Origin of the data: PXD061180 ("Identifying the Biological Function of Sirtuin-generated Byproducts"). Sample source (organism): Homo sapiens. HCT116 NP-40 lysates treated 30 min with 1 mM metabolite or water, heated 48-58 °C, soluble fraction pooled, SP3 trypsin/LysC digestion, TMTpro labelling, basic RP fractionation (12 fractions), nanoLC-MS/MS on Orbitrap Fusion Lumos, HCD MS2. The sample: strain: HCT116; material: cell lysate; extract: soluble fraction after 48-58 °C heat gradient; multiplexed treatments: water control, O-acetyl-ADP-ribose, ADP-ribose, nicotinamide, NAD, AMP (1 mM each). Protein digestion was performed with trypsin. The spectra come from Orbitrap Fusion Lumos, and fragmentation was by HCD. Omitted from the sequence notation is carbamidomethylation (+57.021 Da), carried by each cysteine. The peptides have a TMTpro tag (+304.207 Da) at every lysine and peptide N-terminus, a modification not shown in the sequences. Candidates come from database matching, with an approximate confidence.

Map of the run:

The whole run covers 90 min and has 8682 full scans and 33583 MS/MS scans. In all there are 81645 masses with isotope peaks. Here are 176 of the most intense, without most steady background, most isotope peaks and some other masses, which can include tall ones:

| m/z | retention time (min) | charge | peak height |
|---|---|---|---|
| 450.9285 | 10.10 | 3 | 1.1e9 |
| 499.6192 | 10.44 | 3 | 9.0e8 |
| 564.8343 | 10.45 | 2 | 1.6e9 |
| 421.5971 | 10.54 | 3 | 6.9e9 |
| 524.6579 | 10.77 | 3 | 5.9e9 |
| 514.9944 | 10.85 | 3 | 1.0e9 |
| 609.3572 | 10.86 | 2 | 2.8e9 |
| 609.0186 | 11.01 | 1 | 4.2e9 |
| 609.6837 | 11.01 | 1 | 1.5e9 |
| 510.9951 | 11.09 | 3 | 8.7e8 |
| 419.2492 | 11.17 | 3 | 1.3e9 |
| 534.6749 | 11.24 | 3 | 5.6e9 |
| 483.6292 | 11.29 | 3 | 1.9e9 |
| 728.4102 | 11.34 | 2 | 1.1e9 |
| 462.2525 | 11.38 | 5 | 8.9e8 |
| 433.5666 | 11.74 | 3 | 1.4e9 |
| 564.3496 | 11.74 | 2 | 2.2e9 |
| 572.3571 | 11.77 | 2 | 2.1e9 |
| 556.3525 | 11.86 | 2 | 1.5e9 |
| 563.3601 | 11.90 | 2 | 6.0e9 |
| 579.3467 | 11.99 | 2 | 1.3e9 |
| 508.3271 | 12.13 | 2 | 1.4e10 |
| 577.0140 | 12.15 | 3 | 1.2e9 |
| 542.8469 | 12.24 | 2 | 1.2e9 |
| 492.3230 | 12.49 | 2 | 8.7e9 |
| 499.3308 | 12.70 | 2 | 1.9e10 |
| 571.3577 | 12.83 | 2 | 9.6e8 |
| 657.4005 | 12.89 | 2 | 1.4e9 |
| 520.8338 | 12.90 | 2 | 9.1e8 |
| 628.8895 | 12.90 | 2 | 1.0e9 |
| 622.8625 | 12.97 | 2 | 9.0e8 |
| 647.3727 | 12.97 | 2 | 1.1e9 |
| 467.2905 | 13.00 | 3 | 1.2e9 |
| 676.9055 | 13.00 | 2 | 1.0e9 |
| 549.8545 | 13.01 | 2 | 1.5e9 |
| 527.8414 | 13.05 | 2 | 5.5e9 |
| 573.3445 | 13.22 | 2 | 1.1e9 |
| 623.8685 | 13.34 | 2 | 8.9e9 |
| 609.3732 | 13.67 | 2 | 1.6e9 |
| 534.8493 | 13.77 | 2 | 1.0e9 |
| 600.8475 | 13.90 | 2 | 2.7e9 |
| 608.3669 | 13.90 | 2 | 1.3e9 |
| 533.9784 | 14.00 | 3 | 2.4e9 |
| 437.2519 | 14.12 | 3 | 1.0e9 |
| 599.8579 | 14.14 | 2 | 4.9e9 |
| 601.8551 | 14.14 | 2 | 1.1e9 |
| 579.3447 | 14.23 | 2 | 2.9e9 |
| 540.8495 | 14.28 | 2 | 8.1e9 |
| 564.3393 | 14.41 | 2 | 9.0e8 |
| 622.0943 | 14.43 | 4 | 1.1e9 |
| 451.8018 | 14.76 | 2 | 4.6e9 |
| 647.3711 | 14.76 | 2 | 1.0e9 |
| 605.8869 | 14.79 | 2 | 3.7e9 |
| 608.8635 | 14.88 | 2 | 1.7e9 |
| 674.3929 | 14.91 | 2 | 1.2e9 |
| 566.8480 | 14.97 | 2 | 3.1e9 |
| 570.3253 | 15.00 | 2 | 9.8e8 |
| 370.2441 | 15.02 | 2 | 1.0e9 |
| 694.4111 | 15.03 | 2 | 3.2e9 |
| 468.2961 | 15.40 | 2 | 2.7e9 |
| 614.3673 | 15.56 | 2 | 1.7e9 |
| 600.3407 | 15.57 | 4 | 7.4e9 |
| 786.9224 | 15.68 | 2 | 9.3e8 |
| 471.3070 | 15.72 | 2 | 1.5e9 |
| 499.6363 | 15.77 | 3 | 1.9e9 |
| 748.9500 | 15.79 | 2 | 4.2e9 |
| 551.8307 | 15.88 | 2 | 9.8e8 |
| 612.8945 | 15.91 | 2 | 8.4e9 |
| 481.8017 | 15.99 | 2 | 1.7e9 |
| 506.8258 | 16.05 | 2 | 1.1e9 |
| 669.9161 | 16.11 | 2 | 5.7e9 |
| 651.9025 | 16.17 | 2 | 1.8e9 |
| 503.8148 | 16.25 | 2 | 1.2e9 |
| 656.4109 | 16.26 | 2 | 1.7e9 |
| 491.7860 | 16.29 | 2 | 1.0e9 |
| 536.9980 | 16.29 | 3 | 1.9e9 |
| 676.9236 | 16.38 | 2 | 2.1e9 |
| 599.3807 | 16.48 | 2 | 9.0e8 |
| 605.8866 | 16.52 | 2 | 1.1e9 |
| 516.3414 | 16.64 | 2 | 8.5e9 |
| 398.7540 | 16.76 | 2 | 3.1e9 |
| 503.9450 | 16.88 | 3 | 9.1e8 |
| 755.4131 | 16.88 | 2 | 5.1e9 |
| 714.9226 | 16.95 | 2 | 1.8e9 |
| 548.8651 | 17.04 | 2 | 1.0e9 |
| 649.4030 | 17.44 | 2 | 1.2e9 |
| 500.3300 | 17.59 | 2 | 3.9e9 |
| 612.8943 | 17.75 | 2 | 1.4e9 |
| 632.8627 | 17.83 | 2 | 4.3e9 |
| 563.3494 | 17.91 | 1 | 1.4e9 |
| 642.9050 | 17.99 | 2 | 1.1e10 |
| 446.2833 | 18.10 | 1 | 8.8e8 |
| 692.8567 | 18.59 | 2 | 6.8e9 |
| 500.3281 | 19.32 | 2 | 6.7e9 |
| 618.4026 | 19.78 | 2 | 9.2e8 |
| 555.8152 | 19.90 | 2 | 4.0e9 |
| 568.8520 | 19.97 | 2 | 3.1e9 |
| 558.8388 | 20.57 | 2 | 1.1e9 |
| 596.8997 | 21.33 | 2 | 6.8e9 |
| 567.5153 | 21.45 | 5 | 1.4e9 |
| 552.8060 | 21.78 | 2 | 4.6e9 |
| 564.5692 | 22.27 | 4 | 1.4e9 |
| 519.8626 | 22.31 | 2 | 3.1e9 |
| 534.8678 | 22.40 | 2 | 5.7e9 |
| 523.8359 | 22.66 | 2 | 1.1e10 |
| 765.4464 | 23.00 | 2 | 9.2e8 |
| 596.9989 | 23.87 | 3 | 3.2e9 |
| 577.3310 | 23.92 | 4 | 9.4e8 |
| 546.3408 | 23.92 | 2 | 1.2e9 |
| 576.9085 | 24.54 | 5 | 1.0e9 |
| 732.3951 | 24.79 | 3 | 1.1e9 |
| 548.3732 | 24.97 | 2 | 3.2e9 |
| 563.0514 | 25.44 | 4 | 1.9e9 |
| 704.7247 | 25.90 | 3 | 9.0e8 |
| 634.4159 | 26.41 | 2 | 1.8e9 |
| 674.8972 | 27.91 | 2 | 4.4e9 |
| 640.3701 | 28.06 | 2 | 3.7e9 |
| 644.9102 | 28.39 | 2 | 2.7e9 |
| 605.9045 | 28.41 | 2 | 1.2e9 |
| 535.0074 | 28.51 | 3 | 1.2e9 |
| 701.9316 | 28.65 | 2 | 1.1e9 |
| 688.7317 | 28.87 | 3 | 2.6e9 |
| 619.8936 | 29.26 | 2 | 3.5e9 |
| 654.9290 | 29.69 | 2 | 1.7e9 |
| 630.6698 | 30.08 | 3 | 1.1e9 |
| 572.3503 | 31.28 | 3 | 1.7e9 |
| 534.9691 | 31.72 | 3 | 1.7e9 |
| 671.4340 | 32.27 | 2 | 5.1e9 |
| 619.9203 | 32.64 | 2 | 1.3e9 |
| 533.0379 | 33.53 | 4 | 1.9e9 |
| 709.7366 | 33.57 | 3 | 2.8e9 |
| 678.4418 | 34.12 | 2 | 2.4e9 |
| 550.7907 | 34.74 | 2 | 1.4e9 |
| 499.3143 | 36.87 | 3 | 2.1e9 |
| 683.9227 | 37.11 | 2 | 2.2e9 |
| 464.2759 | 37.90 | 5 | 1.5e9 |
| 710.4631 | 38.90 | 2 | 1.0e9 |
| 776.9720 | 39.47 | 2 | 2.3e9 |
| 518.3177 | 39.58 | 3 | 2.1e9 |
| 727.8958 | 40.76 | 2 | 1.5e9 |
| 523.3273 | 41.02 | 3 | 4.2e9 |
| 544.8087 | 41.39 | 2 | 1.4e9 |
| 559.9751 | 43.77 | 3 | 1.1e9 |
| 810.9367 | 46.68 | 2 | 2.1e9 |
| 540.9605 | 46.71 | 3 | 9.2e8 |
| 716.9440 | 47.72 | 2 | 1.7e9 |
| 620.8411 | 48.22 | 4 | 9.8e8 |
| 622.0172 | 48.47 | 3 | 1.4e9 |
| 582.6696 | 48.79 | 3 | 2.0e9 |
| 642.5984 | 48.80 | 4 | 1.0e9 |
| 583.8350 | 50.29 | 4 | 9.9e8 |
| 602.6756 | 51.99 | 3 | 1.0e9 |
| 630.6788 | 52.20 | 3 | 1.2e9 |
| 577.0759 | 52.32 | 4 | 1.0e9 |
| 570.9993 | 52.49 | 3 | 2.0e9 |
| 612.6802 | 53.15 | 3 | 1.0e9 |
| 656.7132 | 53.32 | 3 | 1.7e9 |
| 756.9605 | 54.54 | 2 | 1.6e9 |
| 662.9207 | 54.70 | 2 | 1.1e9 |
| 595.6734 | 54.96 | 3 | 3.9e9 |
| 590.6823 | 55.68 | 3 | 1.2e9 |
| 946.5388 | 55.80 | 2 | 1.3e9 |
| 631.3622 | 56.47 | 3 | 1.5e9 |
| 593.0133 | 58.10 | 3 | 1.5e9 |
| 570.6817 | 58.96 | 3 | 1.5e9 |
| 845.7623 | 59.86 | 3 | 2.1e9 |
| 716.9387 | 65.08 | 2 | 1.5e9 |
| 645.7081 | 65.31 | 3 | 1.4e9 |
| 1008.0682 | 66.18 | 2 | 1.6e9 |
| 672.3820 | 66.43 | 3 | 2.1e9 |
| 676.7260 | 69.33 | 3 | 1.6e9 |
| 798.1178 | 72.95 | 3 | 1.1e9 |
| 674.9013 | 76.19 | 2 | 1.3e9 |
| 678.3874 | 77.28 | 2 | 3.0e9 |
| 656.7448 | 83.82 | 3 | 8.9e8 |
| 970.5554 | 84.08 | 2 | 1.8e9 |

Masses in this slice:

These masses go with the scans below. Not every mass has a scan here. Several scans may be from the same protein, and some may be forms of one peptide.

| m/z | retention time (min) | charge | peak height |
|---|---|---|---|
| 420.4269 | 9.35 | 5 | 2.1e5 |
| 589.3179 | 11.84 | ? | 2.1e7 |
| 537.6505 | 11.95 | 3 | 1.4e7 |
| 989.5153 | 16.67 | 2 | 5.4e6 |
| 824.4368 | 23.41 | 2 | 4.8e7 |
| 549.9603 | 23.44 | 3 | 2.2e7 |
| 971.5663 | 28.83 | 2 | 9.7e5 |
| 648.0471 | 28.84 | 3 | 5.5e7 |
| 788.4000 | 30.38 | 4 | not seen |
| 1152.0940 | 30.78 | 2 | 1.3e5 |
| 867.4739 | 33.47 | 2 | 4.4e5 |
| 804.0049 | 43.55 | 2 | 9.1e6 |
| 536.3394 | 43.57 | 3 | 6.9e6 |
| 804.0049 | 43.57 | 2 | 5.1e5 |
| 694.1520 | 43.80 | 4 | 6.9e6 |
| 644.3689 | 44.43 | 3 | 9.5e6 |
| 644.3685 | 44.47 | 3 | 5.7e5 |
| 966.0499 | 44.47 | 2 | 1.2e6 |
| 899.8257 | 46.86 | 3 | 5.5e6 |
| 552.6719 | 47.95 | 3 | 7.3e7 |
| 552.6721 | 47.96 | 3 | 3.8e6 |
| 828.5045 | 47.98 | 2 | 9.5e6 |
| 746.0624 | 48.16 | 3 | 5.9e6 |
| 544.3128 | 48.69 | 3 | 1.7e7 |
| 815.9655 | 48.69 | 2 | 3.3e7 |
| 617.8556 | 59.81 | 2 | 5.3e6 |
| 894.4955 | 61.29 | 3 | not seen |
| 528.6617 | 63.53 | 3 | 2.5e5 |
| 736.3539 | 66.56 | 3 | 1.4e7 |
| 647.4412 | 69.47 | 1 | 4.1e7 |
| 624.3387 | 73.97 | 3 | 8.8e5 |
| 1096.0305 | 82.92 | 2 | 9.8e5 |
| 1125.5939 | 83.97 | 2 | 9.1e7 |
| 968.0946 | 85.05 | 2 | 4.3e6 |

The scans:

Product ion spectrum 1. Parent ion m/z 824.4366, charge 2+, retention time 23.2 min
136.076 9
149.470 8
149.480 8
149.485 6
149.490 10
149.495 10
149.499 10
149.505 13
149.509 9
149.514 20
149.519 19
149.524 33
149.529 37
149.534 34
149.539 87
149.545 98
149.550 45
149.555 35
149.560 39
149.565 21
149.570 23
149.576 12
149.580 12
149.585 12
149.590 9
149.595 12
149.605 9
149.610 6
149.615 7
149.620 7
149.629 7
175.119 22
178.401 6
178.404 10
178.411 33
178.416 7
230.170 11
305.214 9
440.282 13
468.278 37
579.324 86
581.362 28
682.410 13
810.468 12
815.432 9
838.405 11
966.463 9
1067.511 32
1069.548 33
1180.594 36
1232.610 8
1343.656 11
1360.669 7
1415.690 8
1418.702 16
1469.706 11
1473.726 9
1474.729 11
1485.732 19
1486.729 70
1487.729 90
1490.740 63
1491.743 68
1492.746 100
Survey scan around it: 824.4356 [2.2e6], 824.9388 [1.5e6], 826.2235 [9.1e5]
Marked peaks:
175.119 → y1 +R
579.324 → y4 +YQL
838.405 → y7 +SGD
966.463 → y8 +Q
1067.511 → y9 +T
1180.594 → y10 +I
468.278 → b1 +Y
581.362 → b2 +I
682.410 → b3 +T
810.468 → b4 +Q
1069.548 → b7 +SGD
1232.610 → b8 +Y
1360.669 → b9 +Q
440.282 → a1
815.432 → prec-H2O++
136.076 → immonium Y
305.214 → whole tag
Assignment: YITQSGDYQLR (99%)
Source protein: AP-1 complex subunit mu-2 (AP1M2, Q9Y6Q5)

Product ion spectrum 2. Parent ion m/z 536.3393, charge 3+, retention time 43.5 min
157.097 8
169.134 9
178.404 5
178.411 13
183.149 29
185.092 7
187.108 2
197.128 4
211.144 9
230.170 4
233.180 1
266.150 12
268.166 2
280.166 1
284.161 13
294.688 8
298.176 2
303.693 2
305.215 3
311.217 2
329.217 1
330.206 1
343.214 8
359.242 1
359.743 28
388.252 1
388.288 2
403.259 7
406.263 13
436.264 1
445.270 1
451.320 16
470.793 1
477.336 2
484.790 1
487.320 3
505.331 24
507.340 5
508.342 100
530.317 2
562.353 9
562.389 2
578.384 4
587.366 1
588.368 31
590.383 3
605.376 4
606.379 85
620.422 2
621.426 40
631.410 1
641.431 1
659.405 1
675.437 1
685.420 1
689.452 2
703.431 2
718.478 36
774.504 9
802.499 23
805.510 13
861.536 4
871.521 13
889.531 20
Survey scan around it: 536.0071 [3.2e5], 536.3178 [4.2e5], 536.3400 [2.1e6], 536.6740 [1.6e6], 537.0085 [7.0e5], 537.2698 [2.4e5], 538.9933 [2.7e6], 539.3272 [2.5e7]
Marked peaks:
451.320 → y1 +K
508.342 → y2 +G
621.426 → y3 +L
311.217 → y3++
718.478 → y4 +P
359.743 → y4++
805.510 → y5 +S
403.259 → y5++
406.263 → b1 +T
505.331 → b2 +V
606.379 → b3 +T
703.431 → b4 +P
802.499 → b5 +V
889.531 → b6 +S
487.320 → b2-H2O
588.368 → b3-H2O
685.420 → b4-H2O
871.521 → b6-H2O
477.336 → a2
578.384 → a3
675.437 → a4
774.504 → a5
861.536 → a6
157.097 → internal SP-CO
169.134 → internal PV-CO
183.149 → internal PL-CO
185.092 → internal SP
187.108 → internal VS
197.128 → internal PV
211.144 → internal PL
266.150 → internal PVS-H2O
268.166 → internal PLG
280.166 → internal VTP-H2O
284.161 → internal PVS
298.176 → internal VTP
305.215 → whole tag
Assignment: TVTPVSPLGK (99%)
Source protein: UL16-binding protein 2 (ULBP2, Q9BZM5) (or a close relative)

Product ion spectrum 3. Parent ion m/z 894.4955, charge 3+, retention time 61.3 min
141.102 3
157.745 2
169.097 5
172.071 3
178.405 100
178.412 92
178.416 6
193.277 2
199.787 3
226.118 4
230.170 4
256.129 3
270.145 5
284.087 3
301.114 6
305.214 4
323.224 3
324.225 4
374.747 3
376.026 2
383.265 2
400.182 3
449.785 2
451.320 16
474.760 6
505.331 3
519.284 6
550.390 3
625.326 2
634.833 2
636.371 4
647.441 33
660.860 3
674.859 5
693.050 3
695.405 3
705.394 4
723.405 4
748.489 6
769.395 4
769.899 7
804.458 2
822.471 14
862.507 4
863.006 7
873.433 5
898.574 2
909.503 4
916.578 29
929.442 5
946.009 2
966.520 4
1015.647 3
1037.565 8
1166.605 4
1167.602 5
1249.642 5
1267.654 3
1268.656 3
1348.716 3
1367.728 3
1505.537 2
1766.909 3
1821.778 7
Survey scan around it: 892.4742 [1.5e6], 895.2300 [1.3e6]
Marked peaks:
451.320 → y1 +K
550.390 → y2 +V
647.441 → y3 +P
324.225 → y3++
748.489 → y4 +T
374.747 → y4++
916.578 → y6 +PA
1015.647 → y7 +V
505.331 → b2 +SL
636.371 → b3 +M
723.405 → b4 +S
822.471 → b5 +V
909.503 → b6 +S
966.520 → b7 +G
1037.565 → b8 +A
1166.605 → b9 +E
1267.654 → b10 +T
898.574 → y6-H2O
449.785 → y6-H2O++
705.394 → b4-H2O
804.458 → b5-H2O
1249.642 → b10-H2O
1348.716 → b11-H2O
695.405 → a4
270.145 → internal PAT
301.114 → internal NGE
400.182 → internal VNGE
305.214 → whole tag
1167.602 → b9 isotope
1268.656 → b10 isotope
Assignment: SLMSVSGAETVNGEVPATPVK (99%)
Source protein: RELT-like protein 1 (RELL1, Q8IUW5)

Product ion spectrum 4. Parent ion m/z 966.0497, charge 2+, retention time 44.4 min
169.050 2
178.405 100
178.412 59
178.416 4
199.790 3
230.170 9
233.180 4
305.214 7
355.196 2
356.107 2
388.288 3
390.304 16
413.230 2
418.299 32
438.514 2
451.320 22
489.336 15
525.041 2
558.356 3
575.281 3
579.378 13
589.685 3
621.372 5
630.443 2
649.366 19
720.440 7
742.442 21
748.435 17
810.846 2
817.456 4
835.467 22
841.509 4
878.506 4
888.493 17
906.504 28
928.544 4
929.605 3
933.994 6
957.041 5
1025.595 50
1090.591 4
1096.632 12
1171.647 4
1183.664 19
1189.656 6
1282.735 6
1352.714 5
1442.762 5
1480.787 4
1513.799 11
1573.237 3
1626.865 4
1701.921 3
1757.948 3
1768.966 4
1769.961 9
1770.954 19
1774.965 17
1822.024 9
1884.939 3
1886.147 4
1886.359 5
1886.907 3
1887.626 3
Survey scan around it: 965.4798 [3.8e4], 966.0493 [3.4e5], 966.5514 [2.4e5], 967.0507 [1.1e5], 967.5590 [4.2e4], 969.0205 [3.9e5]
Marked peaks:
451.320 → y1 +K
579.378 → y2 +Q
742.442 → y3 +Y
841.509 → y4 +V
928.544 → y5 +S
1025.595 → y6 +P
1096.632 → y7 +A
1183.664 → y8 +S
1282.735 → y9 +V
1442.762 → y10 +C
1513.799 → y11 +A
418.299 → b1 +I
489.336 → b2 +A
649.366 → b3 +C
748.435 → b4 +V
835.467 → b5 +S
906.504 → b6 +A
1090.591 → b8 +PS
1189.656 → b9 +V
1352.714 → b10 +Y
1480.787 → b11 +Q
817.456 → b5-H2O
888.493 → b6-H2O
1171.647 → b9-H2O
390.304 → a1
621.372 → a3
720.440 → a4
878.506 → a6
957.041 → prec-H2O++
355.196 → internal VSAP
575.281 → internal PSVYQ
305.214 → whole tag
Assignment: IACVSAPSVYQK (99%)
Source protein: EEF1A lysine methyltransferase 1 (EEF1AKMT1, Q8WVE0)

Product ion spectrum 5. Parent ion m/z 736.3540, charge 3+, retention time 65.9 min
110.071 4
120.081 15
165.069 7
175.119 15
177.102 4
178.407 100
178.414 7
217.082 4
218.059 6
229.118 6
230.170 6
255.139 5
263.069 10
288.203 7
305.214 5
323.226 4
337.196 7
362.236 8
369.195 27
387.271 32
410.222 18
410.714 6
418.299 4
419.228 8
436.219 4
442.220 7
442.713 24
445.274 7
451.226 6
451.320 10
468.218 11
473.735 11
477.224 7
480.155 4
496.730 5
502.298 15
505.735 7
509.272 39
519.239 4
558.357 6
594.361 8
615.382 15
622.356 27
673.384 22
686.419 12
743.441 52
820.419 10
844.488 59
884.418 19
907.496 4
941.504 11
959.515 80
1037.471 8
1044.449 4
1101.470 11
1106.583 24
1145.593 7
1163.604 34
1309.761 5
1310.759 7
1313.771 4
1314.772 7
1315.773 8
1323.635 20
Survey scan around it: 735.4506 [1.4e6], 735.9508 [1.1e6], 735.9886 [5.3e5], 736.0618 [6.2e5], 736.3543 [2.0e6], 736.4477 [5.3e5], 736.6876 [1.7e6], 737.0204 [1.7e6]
Marked peaks:
175.119 → y1 +R
288.203 → y2 +I
387.271 → y3 +V
502.298 → y4 +D
615.382 → y5 +L
686.419 → y6 +A
743.441 → y7 +G
844.488 → y8 +T
959.515 → y9 +D
1106.583 → y10 +F
1163.604 → y11 +G
1323.635 → y12 +C
362.236 → b1 +G
509.272 → b2 +M[Oxidation]
622.356 → b3 +L
884.418 → b5 +DM[Oxidation]
1044.449 → b6 +C
1101.470 → b7 +G
941.504 → y9-H2O
1145.593 → y11-H2O
445.274 → b2-CH4SO
558.357 → b3-CH4SO
673.384 → b4-CH4SO
820.419 → b5-CH4SO
1037.471 → b7-CH4SO
594.361 → a3
217.082 → internal DT
218.059 → internal CG
229.118 → internal LD
263.069 → internal DM[Oxidation]
480.155 → internal CGFD
120.081 → immonium F
305.214 → whole tag
Assignment: GM[Oxidation]LDM[Oxidation]CGFDTGALDVIR (99%)
Source protein: RNA-binding protein RO60 (RO60, P10155)

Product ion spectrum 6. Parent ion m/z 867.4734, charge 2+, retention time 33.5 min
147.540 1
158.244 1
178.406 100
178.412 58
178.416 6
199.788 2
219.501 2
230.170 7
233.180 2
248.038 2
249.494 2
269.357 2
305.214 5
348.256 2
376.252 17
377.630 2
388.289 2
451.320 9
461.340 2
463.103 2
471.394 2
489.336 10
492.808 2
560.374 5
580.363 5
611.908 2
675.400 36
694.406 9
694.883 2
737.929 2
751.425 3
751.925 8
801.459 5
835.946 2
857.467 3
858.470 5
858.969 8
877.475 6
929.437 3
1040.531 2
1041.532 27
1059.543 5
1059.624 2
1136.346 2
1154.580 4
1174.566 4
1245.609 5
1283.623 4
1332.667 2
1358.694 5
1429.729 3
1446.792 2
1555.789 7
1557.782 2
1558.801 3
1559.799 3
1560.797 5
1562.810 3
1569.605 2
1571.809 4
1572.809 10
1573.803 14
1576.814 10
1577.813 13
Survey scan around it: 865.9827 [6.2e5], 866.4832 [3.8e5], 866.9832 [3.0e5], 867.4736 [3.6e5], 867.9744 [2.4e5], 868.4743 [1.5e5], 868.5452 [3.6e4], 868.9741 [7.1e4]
Marked peaks:
451.320 → y1 +K
580.363 → y2 +E
694.406 → y3 +N
857.467 → y4 +Y
1059.543 → y5 +W[Oxidation]
1174.566 → y6 +D
1245.609 → y7 +A
1358.694 → y8 +I
376.252 → b1 +A
489.336 → b2 +I
560.374 → b3 +A
675.400 → b4 +D
877.475 → b5 +W[Oxidation]
1040.531 → b6 +Y
1154.580 → b7 +N
1283.623 → b8 +E
1041.532 → y5-H2O
348.256 → a1
461.340 → a2
858.470 → prec-H2O++
305.214 → whole tag
858.969 → prec-H2O++ isotope
Assignment: AIADW[Oxidation]YNEK (90%)
Source protein: RNA-binding protein RO60 (RO60, P10155)

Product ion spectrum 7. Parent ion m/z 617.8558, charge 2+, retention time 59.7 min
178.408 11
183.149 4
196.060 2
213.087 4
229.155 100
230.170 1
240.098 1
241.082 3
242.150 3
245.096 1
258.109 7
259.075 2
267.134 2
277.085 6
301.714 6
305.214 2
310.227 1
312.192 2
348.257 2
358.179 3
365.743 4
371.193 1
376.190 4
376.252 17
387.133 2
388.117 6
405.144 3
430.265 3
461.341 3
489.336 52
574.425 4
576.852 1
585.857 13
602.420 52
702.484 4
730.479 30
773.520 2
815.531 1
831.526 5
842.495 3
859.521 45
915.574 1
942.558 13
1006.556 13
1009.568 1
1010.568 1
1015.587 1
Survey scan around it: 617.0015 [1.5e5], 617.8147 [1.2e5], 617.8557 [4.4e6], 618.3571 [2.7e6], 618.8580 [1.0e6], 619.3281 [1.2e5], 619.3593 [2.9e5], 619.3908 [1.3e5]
Marked peaks:
229.155 → y2 +PL
376.190 → y3 +M[Oxidation]
376.252 → b1 +A
489.336 → b2 +L
602.420 → b3 +L
730.479 → b4 +Q
859.521 → b5 +E
1006.556 → b6 +M[Oxidation]
312.192 → y3-CH4SO
358.179 → y3-H2O
842.495 → b5-NH3
942.558 → b6-CH4SO
348.257 → a1
461.341 → a2
574.425 → a3
702.484 → a4
831.526 → a5
585.857 → prec-CH4SO++
240.098 → internal QE-H2O
242.150 → internal LQ
245.096 → internal M[Oxidation]P
258.109 → internal QE
259.075 → internal EM[Oxidation]-H2O
277.085 → internal EM[Oxidation]
371.193 → internal LQE
387.133 → internal QEM[Oxidation]-H2O
405.144 → internal QEM[Oxidation]
305.214 → whole tag
Assignment: ALLQEM[Oxidation]PL (99%)
Source protein: RNA-binding protein RO60 (RO60, P10155)

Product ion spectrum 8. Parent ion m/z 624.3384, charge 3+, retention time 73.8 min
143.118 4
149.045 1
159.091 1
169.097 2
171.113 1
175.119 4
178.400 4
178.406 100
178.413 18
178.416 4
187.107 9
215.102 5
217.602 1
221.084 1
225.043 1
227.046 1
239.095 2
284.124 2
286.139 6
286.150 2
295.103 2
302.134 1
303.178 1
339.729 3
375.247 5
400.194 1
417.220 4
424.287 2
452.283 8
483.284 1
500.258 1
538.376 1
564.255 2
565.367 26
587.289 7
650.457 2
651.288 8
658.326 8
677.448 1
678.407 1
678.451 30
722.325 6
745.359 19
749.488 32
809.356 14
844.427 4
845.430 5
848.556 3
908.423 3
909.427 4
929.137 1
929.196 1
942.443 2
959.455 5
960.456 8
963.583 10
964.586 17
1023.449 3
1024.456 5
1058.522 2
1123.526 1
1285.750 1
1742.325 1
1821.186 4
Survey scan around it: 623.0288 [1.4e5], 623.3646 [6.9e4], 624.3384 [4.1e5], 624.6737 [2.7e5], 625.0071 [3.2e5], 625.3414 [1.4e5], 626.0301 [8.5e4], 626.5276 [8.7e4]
Marked peaks:
175.119 → y1 +R
303.178 → y2 +Q
417.220 → y3 +N
564.255 → y4 +M[Oxidation]
651.288 → y5 +S
722.325 → y6 +A
809.356 → y7 +S
908.423 → y8 +V
1023.449 → y9 +D
452.283 → b1 +F
565.367 → b2 +L
678.451 → b3 +L
749.488 → b4 +A
848.556 → b5 +V
963.583 → b6 +D
286.150 → y2-NH3
400.194 → y3-NH3
500.258 → y4-CH4SO
587.289 → y5-CH4SO
658.326 → y6-CH4SO
745.359 → y7-CH4SO
844.427 → y8-CH4SO
959.455 → y9-CH4SO
1058.522 → y10-CH4SO
424.287 → a1
650.457 → a3
284.124 → internal DVS-H2O
286.139 → internal AVD
302.134 → internal DVS
845.430 → y8-CH4SO isotope
Assignment: FLLAVDVSASM[Oxidation]NQR (99%)
Source protein: RNA-binding protein RO60 (RO60, P10155)

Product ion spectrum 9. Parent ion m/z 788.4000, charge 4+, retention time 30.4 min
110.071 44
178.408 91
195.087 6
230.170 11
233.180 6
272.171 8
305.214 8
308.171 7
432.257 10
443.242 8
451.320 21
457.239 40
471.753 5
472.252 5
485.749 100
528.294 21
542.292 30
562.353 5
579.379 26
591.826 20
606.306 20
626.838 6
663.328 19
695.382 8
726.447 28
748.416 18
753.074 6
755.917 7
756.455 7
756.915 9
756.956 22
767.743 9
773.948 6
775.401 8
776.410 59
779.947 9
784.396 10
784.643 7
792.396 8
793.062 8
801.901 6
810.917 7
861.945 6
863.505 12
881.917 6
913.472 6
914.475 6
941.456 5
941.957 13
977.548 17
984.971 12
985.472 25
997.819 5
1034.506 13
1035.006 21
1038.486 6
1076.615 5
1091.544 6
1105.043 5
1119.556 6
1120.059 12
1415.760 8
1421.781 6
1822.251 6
Marked peaks:
451.320 → y1 +K
579.379 → y2 +Q
726.447 → y3 +F
863.505 → y4 +H
432.257 → y4++
977.548 → y5 +N
1076.615 → y6 +V
695.382 → y9++ +GQQ
775.401 → y10++ +C
810.917 → y11++ +A
941.456 → y13++ +CT
984.971 → y14++ +S
1034.506 → y15++ +V
1119.556 → y17++ +GI
792.396 → y18+++ +H
606.306 → b3 +GED
663.328 → b4 +G
776.410 → b5 +L
913.472 → b6 +H
457.239 → b6++
485.749 → b7++ +G
542.292 → b8++ +I
591.826 → b9++ +V
562.353 → y2-NH3
748.416 → a5
195.087 → internal HG
308.171 → internal GLH
110.071 → immonium H
305.214 → whole tag
914.475 → b6 isotope
985.472 → y14++ isotope
1035.006 → y15++ isotope
1120.059 → y17++ isotope
Assignment: GEDGLHGIVSCTACGQQVNHFQK (99%)
Source protein: Transcriptional regulator ATRX (ATRX, P46100)

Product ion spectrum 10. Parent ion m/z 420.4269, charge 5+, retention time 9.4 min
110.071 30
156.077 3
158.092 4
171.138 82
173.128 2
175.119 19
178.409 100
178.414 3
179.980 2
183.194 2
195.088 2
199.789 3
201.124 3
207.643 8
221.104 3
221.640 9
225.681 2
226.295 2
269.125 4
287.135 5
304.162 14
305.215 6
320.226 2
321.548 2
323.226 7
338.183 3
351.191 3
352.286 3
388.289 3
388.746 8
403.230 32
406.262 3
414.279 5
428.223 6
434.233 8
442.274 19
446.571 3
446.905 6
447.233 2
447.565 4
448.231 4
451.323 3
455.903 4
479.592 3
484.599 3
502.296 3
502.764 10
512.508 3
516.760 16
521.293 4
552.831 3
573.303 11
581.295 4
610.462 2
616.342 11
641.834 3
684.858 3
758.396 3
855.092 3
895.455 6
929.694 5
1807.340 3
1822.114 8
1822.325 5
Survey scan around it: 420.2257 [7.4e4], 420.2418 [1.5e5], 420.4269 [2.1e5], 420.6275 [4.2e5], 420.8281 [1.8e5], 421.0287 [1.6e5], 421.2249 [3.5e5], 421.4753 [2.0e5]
Marked peaks:
175.119 → y1 +R
304.162 → y2 +E
403.230 → y3 +V
502.296 → y4 +V
616.342 → y6 +GG
442.274 → b1 +H
221.640 → b1++
351.191 → b3++ +VC
758.396 → b4 +G
895.455 → b5 +H
448.231 → b5++
516.760 → b6++ +H
573.303 → b7++ +L
641.834 → b8++ +H
428.223 → b8+++
158.092 → y1-NH3
287.135 → y2-NH3
414.279 → a1
338.183 → internal HTV
110.071 → immonium H
305.215 → whole tag
Assignment: HVCGHHLHTVGGVVER (99%)
Source protein: RELT-like protein 1 (RELL1, Q8IUW5)

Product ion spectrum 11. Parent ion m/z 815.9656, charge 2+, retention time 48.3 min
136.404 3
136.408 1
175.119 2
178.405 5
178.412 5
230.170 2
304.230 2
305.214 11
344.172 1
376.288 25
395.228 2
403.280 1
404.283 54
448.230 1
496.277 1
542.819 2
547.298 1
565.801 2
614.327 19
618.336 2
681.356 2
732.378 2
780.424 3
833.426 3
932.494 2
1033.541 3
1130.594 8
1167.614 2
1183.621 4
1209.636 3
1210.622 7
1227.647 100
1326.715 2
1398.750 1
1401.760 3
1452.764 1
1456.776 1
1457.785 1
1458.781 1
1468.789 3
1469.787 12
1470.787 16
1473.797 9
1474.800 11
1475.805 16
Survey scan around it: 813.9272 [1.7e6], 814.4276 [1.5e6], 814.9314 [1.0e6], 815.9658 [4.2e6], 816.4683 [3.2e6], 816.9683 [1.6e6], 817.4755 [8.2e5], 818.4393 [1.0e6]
Marked peaks:
175.119 → y1 +R
448.230 → y3 +SW
547.298 → y4 +V
618.336 → y5 +A
732.378 → y6 +N
833.426 → y7 +T
932.494 → y8 +V
1033.541 → y9 +T
1130.594 → y10 +P
565.801 → y10++
1227.647 → y11 +P
614.327 → y11++
404.283 → b1 +V
344.172 → y2-NH3
1209.636 → y11-H2O
1210.622 → y11-NH3
376.288 → a1
395.228 → internal PPTV
496.277 → internal PPTVT
305.214 → whole tag
Assignment: VPPTVTNAVSWR (99%)
Source protein: AP-1 complex subunit mu-2 (AP1M2, Q9Y6Q5)

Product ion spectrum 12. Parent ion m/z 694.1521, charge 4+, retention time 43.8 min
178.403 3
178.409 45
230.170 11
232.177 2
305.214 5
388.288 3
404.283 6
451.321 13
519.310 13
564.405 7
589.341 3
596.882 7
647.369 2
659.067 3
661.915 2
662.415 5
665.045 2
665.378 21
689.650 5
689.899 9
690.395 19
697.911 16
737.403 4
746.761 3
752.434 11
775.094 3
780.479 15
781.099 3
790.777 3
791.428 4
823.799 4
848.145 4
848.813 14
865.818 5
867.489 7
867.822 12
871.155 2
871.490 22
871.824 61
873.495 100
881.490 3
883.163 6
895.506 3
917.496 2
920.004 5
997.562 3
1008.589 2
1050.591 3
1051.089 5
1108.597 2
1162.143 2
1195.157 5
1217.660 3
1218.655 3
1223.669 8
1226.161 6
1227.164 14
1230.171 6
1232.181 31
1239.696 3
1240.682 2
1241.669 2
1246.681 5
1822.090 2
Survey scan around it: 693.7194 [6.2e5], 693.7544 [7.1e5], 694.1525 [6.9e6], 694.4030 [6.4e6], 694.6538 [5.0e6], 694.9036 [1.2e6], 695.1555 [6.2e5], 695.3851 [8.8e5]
Marked peaks:
451.321 → y1 +K
564.405 → y2 +L
780.479 → y4 +SE
895.506 → y5 +D
1008.589 → y6 +L
690.395 → y9++ +QSR
791.428 → y11++ +SD
752.434 → y14+++ +QLK
790.777 → y15+++ +D
404.283 → b1 +V
519.310 → b2 +D
647.369 → b3 +Q
596.882 → b5++ +LK
697.911 → b7++ +SD
589.341 → b10+++ +QSR
997.562 → b12++ +LD
665.378 → b12+++
737.403 → b14+++ +SE
1162.143 → b15++ +L
775.094 → b15+++
689.650 → prec-H2O++++
689.899 → prec-NH3++++
305.214 → whole tag
Assignment: VDQLKSDQSRLDSELK (99%)
Source protein: Keratin, type II cytoskeletal 1 (KRT1, P04264) (or a close relative), a common contaminant

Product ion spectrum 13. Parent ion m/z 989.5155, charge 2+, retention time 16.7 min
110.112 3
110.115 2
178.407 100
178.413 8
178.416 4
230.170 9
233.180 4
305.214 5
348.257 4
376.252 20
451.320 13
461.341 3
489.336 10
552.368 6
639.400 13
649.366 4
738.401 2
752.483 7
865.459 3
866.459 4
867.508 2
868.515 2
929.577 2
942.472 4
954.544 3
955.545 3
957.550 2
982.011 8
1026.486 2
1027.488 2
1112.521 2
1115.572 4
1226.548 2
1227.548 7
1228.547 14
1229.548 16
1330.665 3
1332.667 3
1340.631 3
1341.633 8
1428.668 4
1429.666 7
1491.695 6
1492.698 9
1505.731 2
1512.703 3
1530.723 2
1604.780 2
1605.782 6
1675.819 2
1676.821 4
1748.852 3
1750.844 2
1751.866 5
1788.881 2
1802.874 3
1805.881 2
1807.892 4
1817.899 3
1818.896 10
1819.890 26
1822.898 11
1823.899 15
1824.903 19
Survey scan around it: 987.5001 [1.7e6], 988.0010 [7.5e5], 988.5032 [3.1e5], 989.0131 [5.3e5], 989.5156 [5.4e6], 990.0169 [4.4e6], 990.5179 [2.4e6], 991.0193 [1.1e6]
Marked peaks:
451.320 → y1 +K
552.368 → y2 +T
639.400 → y3 +S
752.483 → y4 +I
867.508 → y5 +D
954.544 → y6 +S
376.252 → b1 +A
489.336 → b2 +I
649.366 → b3 +C
1226.548 → b8
348.257 → a1
461.341 → a2
305.214 → whole tag
955.545 → y6 isotope
Assignment: AICSQCSDISTK (99%)
Source protein: RNA-binding protein RO60 (RO60, P10155)

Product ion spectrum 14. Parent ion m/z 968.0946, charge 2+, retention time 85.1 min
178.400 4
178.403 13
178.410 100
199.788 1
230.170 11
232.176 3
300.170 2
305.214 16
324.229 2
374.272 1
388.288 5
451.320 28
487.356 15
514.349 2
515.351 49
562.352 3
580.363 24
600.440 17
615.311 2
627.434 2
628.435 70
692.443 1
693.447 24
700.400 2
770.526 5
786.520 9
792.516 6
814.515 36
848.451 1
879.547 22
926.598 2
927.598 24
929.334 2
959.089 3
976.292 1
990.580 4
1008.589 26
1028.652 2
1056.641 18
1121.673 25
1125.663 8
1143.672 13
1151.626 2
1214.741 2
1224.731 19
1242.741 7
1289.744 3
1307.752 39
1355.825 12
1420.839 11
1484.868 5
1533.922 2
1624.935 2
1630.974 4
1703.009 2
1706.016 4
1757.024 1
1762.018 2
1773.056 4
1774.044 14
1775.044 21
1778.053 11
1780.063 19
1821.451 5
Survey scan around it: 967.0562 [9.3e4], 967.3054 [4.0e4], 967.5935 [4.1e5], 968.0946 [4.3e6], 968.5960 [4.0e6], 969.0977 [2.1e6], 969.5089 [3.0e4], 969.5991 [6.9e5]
Marked peaks:
451.320 → y1 +K
580.363 → y2 +E
693.447 → y3 +I
792.516 → y4 +V
879.547 → y5 +S
1008.589 → y6 +E
1121.673 → y7 +I
1307.752 → y8 +W
1420.839 → y9 +I
1533.922 → y10 +L
515.351 → b2 +PL
628.435 → b3 +I
814.515 → b4 +W
927.598 → b5 +I
1056.641 → b6 +E
1143.672 → b7 +S
1242.741 → b8 +V
1355.825 → b9 +I
1484.868 → b10 +E
562.352 → y2-H2O
990.580 → y6-H2O
1289.744 → y8-H2O
1125.663 → b7-H2O
1224.731 → b8-H2O
374.272 → a1
487.356 → a2
600.440 → a3
786.520 → a4
1028.652 → a6
1214.741 → a8
959.089 → prec-H2O++
300.170 → internal IW
305.214 → whole tag
Assignment: PLIWIESVIEK (99%)
Source protein: AP-1 complex subunit mu-2 (AP1M2, Q9Y6Q5) (or a close relative)

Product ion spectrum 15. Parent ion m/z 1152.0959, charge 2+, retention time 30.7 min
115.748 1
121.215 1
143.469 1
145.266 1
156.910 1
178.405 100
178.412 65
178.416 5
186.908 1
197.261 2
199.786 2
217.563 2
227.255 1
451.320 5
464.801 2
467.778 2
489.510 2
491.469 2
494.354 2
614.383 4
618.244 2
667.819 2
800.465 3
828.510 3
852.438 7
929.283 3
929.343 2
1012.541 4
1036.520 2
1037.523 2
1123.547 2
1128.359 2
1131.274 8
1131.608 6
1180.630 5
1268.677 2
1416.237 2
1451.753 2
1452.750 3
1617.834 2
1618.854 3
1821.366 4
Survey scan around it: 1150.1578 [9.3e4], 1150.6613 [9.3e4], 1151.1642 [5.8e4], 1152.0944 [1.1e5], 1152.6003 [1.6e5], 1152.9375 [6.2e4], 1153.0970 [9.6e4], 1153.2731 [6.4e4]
Marked peaks:
451.320 → y1 +K
614.383 → y2 +Y
800.465 → y3 +W
1012.541 → y5 +PD
1180.630 → y7 +PA
1451.753 → y10 +PSS
852.438 → b6
1036.520 → b8 +PS
1123.547 → b9 +S
1037.523 → b8 isotope
1452.750 → y10 isotope
Assignment: ATSSSNPSSPAPDWYK (90%)
Source protein: Transcriptional regulator ATRX (ATRX, P46100)

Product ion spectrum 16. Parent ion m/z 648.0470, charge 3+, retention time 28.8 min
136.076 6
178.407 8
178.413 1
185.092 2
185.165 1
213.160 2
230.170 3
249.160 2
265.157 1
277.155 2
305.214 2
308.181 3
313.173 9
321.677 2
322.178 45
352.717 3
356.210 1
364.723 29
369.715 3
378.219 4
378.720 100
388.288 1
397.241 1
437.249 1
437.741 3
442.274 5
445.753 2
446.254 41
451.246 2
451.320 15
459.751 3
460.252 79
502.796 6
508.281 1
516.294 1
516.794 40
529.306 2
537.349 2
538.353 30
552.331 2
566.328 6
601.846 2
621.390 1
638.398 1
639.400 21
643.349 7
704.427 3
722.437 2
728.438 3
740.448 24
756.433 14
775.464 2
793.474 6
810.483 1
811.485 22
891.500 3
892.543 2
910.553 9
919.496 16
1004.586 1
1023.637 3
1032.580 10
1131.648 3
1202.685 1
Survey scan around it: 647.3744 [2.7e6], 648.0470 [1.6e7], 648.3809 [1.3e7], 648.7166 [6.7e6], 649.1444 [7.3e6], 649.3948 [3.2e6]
Marked peaks:
451.320 → y1 +K
538.353 → y2 +S
639.400 → y3 +T
740.448 → y4 +T
811.485 → y5 +A
910.553 → y6 +V
1023.637 → y7 +L
442.274 → b1 +H
529.306 → b2 +S
265.157 → b2++
643.349 → b3 +N
322.178 → b3++
756.433 → b4 +L
378.720 → b4++
919.496 → b5 +Y
460.252 → b5++
1032.580 → b6 +L
516.794 → b6++
1131.648 → b7 +V
566.328 → b7++
1202.685 → b8 +A
601.846 → b8++
621.390 → y3-H2O
722.437 → y4-H2O
793.474 → y5-H2O
397.241 → y5-H2O++
892.543 → y6-H2O
313.173 → b3-H2O++
369.715 → b4-H2O++
451.246 → b5-H2O++
508.281 → b6-NH3++
728.438 → a4
891.500 → a5
1004.586 → a6
185.165 → internal LV-CO
213.160 → internal LV
249.160 → internal LY-CO
277.155 → internal LY
136.076 → immonium Y
305.214 → whole tag
Assignment: HSNLYLVATTSK (99%)
Source protein: AP-1 complex subunit mu-2 (AP1M2, Q9Y6Q5)

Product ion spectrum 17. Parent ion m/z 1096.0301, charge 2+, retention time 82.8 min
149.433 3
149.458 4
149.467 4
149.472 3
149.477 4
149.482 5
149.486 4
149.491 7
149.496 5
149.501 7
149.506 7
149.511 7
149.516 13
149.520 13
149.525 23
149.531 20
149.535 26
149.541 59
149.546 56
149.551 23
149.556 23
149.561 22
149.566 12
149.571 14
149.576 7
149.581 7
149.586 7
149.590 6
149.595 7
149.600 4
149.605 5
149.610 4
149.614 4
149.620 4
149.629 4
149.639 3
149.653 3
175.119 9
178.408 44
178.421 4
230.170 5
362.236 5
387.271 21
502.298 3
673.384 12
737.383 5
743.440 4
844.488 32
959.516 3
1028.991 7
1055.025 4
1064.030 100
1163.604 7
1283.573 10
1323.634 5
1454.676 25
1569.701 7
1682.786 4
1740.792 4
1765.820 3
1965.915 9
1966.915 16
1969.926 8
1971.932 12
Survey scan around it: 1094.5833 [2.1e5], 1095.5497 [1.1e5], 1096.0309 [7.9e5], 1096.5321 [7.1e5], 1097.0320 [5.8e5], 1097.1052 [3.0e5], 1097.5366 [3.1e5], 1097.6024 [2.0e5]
Against scan 5, the neutral mass is about 15.99 Da lighter. Recurring here: scan 5's y1, y3, y4, y7, y8, y9, y11 and y12.
Marked peaks:
175.119 → y1 +R
387.271 → y3 +VI
502.298 → y4 +D
743.440 → y7 +GAL
844.488 → y8 +T
959.516 → y9 +D
1163.604 → y11 +GF
1323.634 → y12 +C
1454.676 → y13 +M
1569.701 → y14 +D
1682.786 → y15 +L
362.236 → b1 +G
737.383 → b4 +M[Oxidation]LD
1765.820 → y16-CH4SO
673.384 → b4-CH4SO
1283.573 → b9-CH4SO
1740.792 → b14-CH4SO
1064.030 → prec-CH4SO++
Assignment: GM[Oxidation]LDMCGFDTGALDVIR (99%)
Source protein: RNA-binding protein RO60 (RO60, P10155)

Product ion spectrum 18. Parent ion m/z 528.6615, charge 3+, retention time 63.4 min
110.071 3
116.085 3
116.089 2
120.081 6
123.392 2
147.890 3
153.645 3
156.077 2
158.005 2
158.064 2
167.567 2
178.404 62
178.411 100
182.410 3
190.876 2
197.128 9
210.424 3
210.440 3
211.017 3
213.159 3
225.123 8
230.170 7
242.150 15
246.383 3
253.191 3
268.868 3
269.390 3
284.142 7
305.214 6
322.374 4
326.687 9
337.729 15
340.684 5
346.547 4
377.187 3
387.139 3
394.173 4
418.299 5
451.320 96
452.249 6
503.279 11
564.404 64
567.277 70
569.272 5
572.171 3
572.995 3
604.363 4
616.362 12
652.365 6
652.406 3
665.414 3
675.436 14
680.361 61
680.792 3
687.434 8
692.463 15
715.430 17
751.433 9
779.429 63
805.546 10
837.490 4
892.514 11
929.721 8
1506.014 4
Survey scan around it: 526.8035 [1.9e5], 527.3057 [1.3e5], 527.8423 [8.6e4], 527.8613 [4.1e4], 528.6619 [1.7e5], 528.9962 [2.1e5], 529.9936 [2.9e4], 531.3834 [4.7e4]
Marked peaks:
451.320 → y1 +K
564.404 → y2 +L
692.463 → y3 +Q
805.546 → y4 +L
452.249 → b1 +M[Oxidation]
567.277 → b2 +D
680.361 → b3 +L
779.429 → b4 +V
892.514 → b5 +L
675.436 → y3-NH3
503.279 → b2-CH4SO
616.362 → b3-CH4SO
715.430 → b4-CH4SO
652.365 → a3
751.433 → a4
213.159 → internal LV
242.150 → internal LQ
305.214 → whole tag
Assignment: M[Oxidation]DLVLQLK (99%)
Source protein: Inositol 1,4,5-trisphosphate-gated calcium channel ITPR3 (ITPR3, Q14573) (or a close relative)

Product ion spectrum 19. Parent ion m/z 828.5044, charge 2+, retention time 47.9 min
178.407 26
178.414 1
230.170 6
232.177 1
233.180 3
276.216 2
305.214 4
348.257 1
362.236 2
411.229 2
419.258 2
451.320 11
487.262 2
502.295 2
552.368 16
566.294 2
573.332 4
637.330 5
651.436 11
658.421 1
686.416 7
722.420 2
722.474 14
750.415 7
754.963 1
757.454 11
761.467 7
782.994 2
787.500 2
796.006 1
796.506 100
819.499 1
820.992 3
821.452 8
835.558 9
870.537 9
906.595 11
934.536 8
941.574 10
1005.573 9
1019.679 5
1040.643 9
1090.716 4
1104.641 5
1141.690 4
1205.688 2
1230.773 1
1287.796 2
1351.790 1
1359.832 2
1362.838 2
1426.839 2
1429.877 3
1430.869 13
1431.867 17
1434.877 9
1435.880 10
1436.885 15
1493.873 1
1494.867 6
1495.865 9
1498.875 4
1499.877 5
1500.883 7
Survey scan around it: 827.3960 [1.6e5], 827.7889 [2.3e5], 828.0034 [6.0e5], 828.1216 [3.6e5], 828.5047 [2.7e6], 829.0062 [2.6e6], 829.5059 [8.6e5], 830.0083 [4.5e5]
Marked peaks:
451.320 → y1 +K
552.368 → y2 +T
651.436 → y3 +V
722.474 → y4 +A
835.558 → y5 +L
906.595 → y6 +A
1019.679 → y7 +L
1090.716 → y8 +A
362.236 → b1 +G
419.258 → b2 +G
566.294 → b3 +M[Oxidation]
637.330 → b4 +A
750.415 → b5 +L
821.452 → b6 +A
934.536 → b7 +L
1005.573 → b8 +A
1104.641 → b9 +V
1205.688 → b10 +T
1230.773 → y10-CH4SO
502.295 → b3-CH4SO
573.332 → b4-CH4SO
686.416 → b5-CH4SO
757.454 → b6-CH4SO
870.537 → b7-CH4SO
941.574 → b8-CH4SO
1040.643 → b9-CH4SO
1141.690 → b10-CH4SO
722.420 → a5
796.506 → prec-CH4SO++
819.499 → prec-H2O++
305.214 → whole tag
Assignment: GGM[Oxidation]ALALAVTK (99%)
Source protein: RNA-binding protein RO60 (RO60, P10155)

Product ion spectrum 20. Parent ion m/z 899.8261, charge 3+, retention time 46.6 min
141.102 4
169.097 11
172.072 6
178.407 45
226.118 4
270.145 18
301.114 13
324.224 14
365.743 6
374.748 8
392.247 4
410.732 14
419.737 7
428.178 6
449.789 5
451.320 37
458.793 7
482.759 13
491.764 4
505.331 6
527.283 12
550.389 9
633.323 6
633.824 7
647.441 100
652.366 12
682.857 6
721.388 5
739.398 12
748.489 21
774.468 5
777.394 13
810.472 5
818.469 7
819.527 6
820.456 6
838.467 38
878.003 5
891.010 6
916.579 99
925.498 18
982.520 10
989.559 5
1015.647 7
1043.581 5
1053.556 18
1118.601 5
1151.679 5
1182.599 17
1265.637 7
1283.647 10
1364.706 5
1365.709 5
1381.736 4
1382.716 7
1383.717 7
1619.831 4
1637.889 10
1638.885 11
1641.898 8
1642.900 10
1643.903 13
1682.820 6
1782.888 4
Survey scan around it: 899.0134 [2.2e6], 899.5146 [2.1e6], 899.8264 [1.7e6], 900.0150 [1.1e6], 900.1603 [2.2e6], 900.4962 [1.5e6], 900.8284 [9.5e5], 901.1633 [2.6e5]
Compared with scan 3, this peptide measures about 15.99 Da heavier. Shared peaks include that scan's y1, y2, y3, y3++, y4, y4++, y6 and y7. Shifted by that mass: that scan's b3 to 652.366, b4 to 739.398, b5 to 838.467, b6 to 925.498, b7 to 982.520.
Marked peaks:
451.320 → y1 +K
550.389 → y2 +V
647.441 → y3 +P
324.224 → y3++
748.489 → y4 +T
374.748 → y4++
819.527 → y5 +A
916.579 → y6 +P
458.793 → y6++
1015.647 → y7 +V
392.247 → b1 +S
505.331 → b2 +L
652.366 → b3 +M[Oxidation]
739.398 → b4 +S
838.467 → b5 +V
925.498 → b6 +S
982.520 → b7 +G
1053.556 → b8 +A
1182.599 → b9 +E
1283.647 → b10 +T
1382.716 → b11 +V
1682.820 → b14 +NGE
365.743 → y4-H2O++
449.789 → y6-H2O++
721.388 → b4-H2O
774.468 → b5-CH4SO
820.456 → b5-H2O
989.559 → b8-CH4SO
1118.601 → b9-CH4SO
1265.637 → b10-H2O
1364.706 → b11-H2O
810.472 → a5
141.102 → internal PA-CO
169.097 → internal PA
172.072 → internal NG
270.145 → internal PAT
301.114 → internal NGE
1365.709 → b11-H2O isotope
1383.717 → b11 isotope
Assignment: SLM[Oxidation]SVSGAETVNGEVPATPVK (99%)
Source protein: RELT-like protein 1 (RELL1, Q8IUW5)

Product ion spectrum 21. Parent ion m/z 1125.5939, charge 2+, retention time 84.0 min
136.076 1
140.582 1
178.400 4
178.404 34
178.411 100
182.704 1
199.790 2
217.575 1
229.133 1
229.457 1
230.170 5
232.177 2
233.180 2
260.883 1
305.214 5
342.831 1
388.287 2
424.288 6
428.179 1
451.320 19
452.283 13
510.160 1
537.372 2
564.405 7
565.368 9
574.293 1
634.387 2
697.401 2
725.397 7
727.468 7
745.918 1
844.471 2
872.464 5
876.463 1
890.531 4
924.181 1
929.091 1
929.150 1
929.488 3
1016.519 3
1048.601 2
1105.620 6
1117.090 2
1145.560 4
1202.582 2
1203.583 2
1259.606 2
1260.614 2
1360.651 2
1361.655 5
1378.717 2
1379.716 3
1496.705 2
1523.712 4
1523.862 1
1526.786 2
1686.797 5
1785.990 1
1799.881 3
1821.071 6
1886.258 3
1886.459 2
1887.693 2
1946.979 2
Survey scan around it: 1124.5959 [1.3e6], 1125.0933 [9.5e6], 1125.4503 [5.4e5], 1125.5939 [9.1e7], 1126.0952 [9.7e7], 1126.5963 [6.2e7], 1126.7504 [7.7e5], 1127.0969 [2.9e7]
Marked peaks:
451.320 → y1 +K
564.405 → y2 +I
727.468 → y3 +Y
890.531 → y4 +Y
1048.601 → y6 +GT
1105.620 → y7 +G
1378.717 → y10 +GSE
452.283 → b1 +F
565.368 → b2 +L
725.397 → b3 +C
872.464 → b4 +F
929.488 → b5 +G
1016.519 → b6 +S
1145.560 → b7 +E
1202.582 → b8 +G
1259.606 → b9 +G
1360.651 → b10 +T
1523.712 → b11 +Y
424.288 → a1
537.372 → a2
697.401 → a3
844.471 → a4
428.179 → internal TYY
136.076 → immonium Y
305.214 → whole tag
1203.583 → b8 isotope
1260.614 → b9 isotope
1379.716 → y10 isotope
Assignment: FLCFGSEGGTYYIK (99%)
Source protein: RNA-binding protein RO60 (RO60, P10155)

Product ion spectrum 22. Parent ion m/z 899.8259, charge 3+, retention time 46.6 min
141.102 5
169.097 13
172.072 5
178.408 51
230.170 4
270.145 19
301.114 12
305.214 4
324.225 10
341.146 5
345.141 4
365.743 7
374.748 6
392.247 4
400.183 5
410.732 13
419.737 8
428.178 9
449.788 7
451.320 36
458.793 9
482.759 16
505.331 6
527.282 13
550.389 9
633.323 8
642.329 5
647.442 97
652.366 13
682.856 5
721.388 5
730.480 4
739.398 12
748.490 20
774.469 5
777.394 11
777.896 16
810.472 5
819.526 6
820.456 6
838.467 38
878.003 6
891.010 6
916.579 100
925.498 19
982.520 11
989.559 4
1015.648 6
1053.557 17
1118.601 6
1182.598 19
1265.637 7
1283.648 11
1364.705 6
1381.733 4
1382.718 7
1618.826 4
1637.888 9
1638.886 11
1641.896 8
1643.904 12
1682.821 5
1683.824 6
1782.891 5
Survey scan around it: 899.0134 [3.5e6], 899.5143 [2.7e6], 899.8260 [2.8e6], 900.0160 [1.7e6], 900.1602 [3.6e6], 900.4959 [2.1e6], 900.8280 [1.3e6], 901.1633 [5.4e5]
Same precursor as scan 20 and at about the same time. The peaks in common include scan 20's y3, y3++, y4, y4++, y5, y6, y6++ and y7.
Marked peaks:
451.320 → y1 +K
550.389 → y2 +V
647.442 → y3 +P
324.225 → y3++
748.490 → y4 +T
374.748 → y4++
819.526 → y5 +A
916.579 → y6 +P
458.793 → y6++
1015.648 → y7 +V
392.247 → b1 +S
505.331 → b2 +L
652.366 → b3 +M[Oxidation]
739.398 → b4 +S
838.467 → b5 +V
925.498 → b6 +S
982.520 → b7 +G
1053.557 → b8 +A
1182.598 → b9 +E
1283.648 → b10 +T
1382.718 → b11 +V
1682.821 → b14 +NGE
730.480 → y4-H2O
365.743 → y4-H2O++
449.788 → y6-H2O++
721.388 → b4-H2O
774.469 → b5-CH4SO
820.456 → b5-H2O
989.559 → b8-CH4SO
1118.601 → b9-CH4SO
1265.637 → b10-H2O
1364.705 → b11-H2O
1618.826 → b14-CH4SO
810.472 → a5
141.102 → internal PA-CO
169.097 → internal PA
172.072 → internal NG
270.145 → internal PAT
301.114 → internal NGE
345.141 → internal SGAE
400.183 → internal VNGE
305.214 → whole tag
1683.824 → b14 isotope
Assignment: SLM[Oxidation]SVSGAETVNGEVPATPVK (99%)
Source protein: RELT-like protein 1 (RELL1, Q8IUW5)

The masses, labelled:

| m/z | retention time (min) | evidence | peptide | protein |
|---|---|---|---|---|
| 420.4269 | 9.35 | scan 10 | HVCGHHLHTVGGVVER | RELL1 |
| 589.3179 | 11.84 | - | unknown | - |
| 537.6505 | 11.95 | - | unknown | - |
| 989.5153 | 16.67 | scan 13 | AICSQCSDISTK | RO60 |
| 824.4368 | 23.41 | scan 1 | YITQSGDYQLR | AP1M2 |
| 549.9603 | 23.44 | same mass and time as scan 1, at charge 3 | YITQSGDYQLR | AP1M2 |
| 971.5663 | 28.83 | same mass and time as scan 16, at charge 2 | HSNLYLVATTSK | AP1M2 |
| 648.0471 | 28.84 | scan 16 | HSNLYLVATTSK | AP1M2 |
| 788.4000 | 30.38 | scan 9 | GEDGLHGIVSCTACGQQVNHFQK | ATRX |
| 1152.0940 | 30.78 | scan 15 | ATSSSNPSSPAPDWYK | ATRX |
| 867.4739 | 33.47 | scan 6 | AIADW[Oxidation]YNEK | RO60 |
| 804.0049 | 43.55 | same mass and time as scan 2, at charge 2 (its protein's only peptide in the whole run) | TVTPVSPLGK | ULBP2 (or a close relative) (rests on one peptide) |
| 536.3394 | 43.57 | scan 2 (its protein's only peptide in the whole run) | TVTPVSPLGK | ULBP2 (or a close relative) (rests on one peptide) |
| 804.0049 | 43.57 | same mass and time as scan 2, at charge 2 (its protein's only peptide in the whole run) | TVTPVSPLGK | ULBP2 (or a close relative) (rests on one peptide) |
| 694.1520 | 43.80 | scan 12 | VDQLKSDQSRLDSELK | KRT1 (or a close relative), a contaminant |
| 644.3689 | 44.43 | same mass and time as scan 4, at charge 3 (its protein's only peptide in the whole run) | IACVSAPSVYQK | EEF1AKMT1 (rests on one peptide) |
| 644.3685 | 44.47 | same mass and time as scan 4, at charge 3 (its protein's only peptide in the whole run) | IACVSAPSVYQK | EEF1AKMT1 (rests on one peptide) |
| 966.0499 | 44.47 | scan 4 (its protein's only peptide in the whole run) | IACVSAPSVYQK | EEF1AKMT1 (rests on one peptide) |
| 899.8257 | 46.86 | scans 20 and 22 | SLM[Oxidation]SVSGAETVNGEVPATPVK | RELL1 |
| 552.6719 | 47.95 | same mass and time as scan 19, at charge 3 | GGM[Oxidation]ALALAVTK | RO60 |
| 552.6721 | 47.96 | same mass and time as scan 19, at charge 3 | GGM[Oxidation]ALALAVTK | RO60 |
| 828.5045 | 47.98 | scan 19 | GGM[Oxidation]ALALAVTK | RO60 |
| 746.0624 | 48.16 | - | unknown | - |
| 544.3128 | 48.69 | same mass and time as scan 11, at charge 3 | VPPTVTNAVSWR | AP1M2 |
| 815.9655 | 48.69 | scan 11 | VPPTVTNAVSWR | AP1M2 |
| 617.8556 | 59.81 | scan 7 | ALLQEM[Oxidation]PL | RO60 |
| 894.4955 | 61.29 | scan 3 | SLMSVSGAETVNGEVPATPVK | RELL1 |
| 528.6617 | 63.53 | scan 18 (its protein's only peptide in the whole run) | M[Oxidation]DLVLQLK | ITPR3 (or a close relative) (rests on one peptide) |
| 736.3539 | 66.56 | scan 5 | GM[Oxidation]LDM[Oxidation]CGFDTGALDVIR | RO60 |
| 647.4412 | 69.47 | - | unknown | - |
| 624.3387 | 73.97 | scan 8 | FLLAVDVSASM[Oxidation]NQR | RO60 |
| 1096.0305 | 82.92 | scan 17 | GM[Oxidation]LDMCGFDTGALDVIR | RO60 |
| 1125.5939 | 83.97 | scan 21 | FLCFGSEGGTYYIK | RO60 |
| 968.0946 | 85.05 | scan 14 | PLIWIESVIEK | AP1M2 (or a close relative) |

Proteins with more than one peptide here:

- Scans 1, 11, 14 and 16: 4 peptides of AP-1 complex subunit mu-2 (AP1M2, Q9Y6Q5). These scans cover residues 62-73, 149-160, 275-285 and 411-421 of its 423 residues. 1 of the peptides could also come from a close relative.
- Scans 3, 10, 20 and 22: 2 peptides of RELT-like protein 1 (RELL1, Q8IUW5). These scans cover residues 174-189 and 244-264 of its 271 residues.
- Scans 5, 6, 7, 8, 13, 17, 19 and 21: 7 peptides of RNA-binding protein RO60 (RO60, P10155). These scans cover residues 36-49, 97-108, 151-170, 271-278, 371-384 and 515-531 of its 538 residues.
- Scans 9 and 15: 2 peptides of Transcriptional regulator ATRX (ATRX, P46100). These scans cover residues 161-183 and 1988-2003 of its 2492 residues.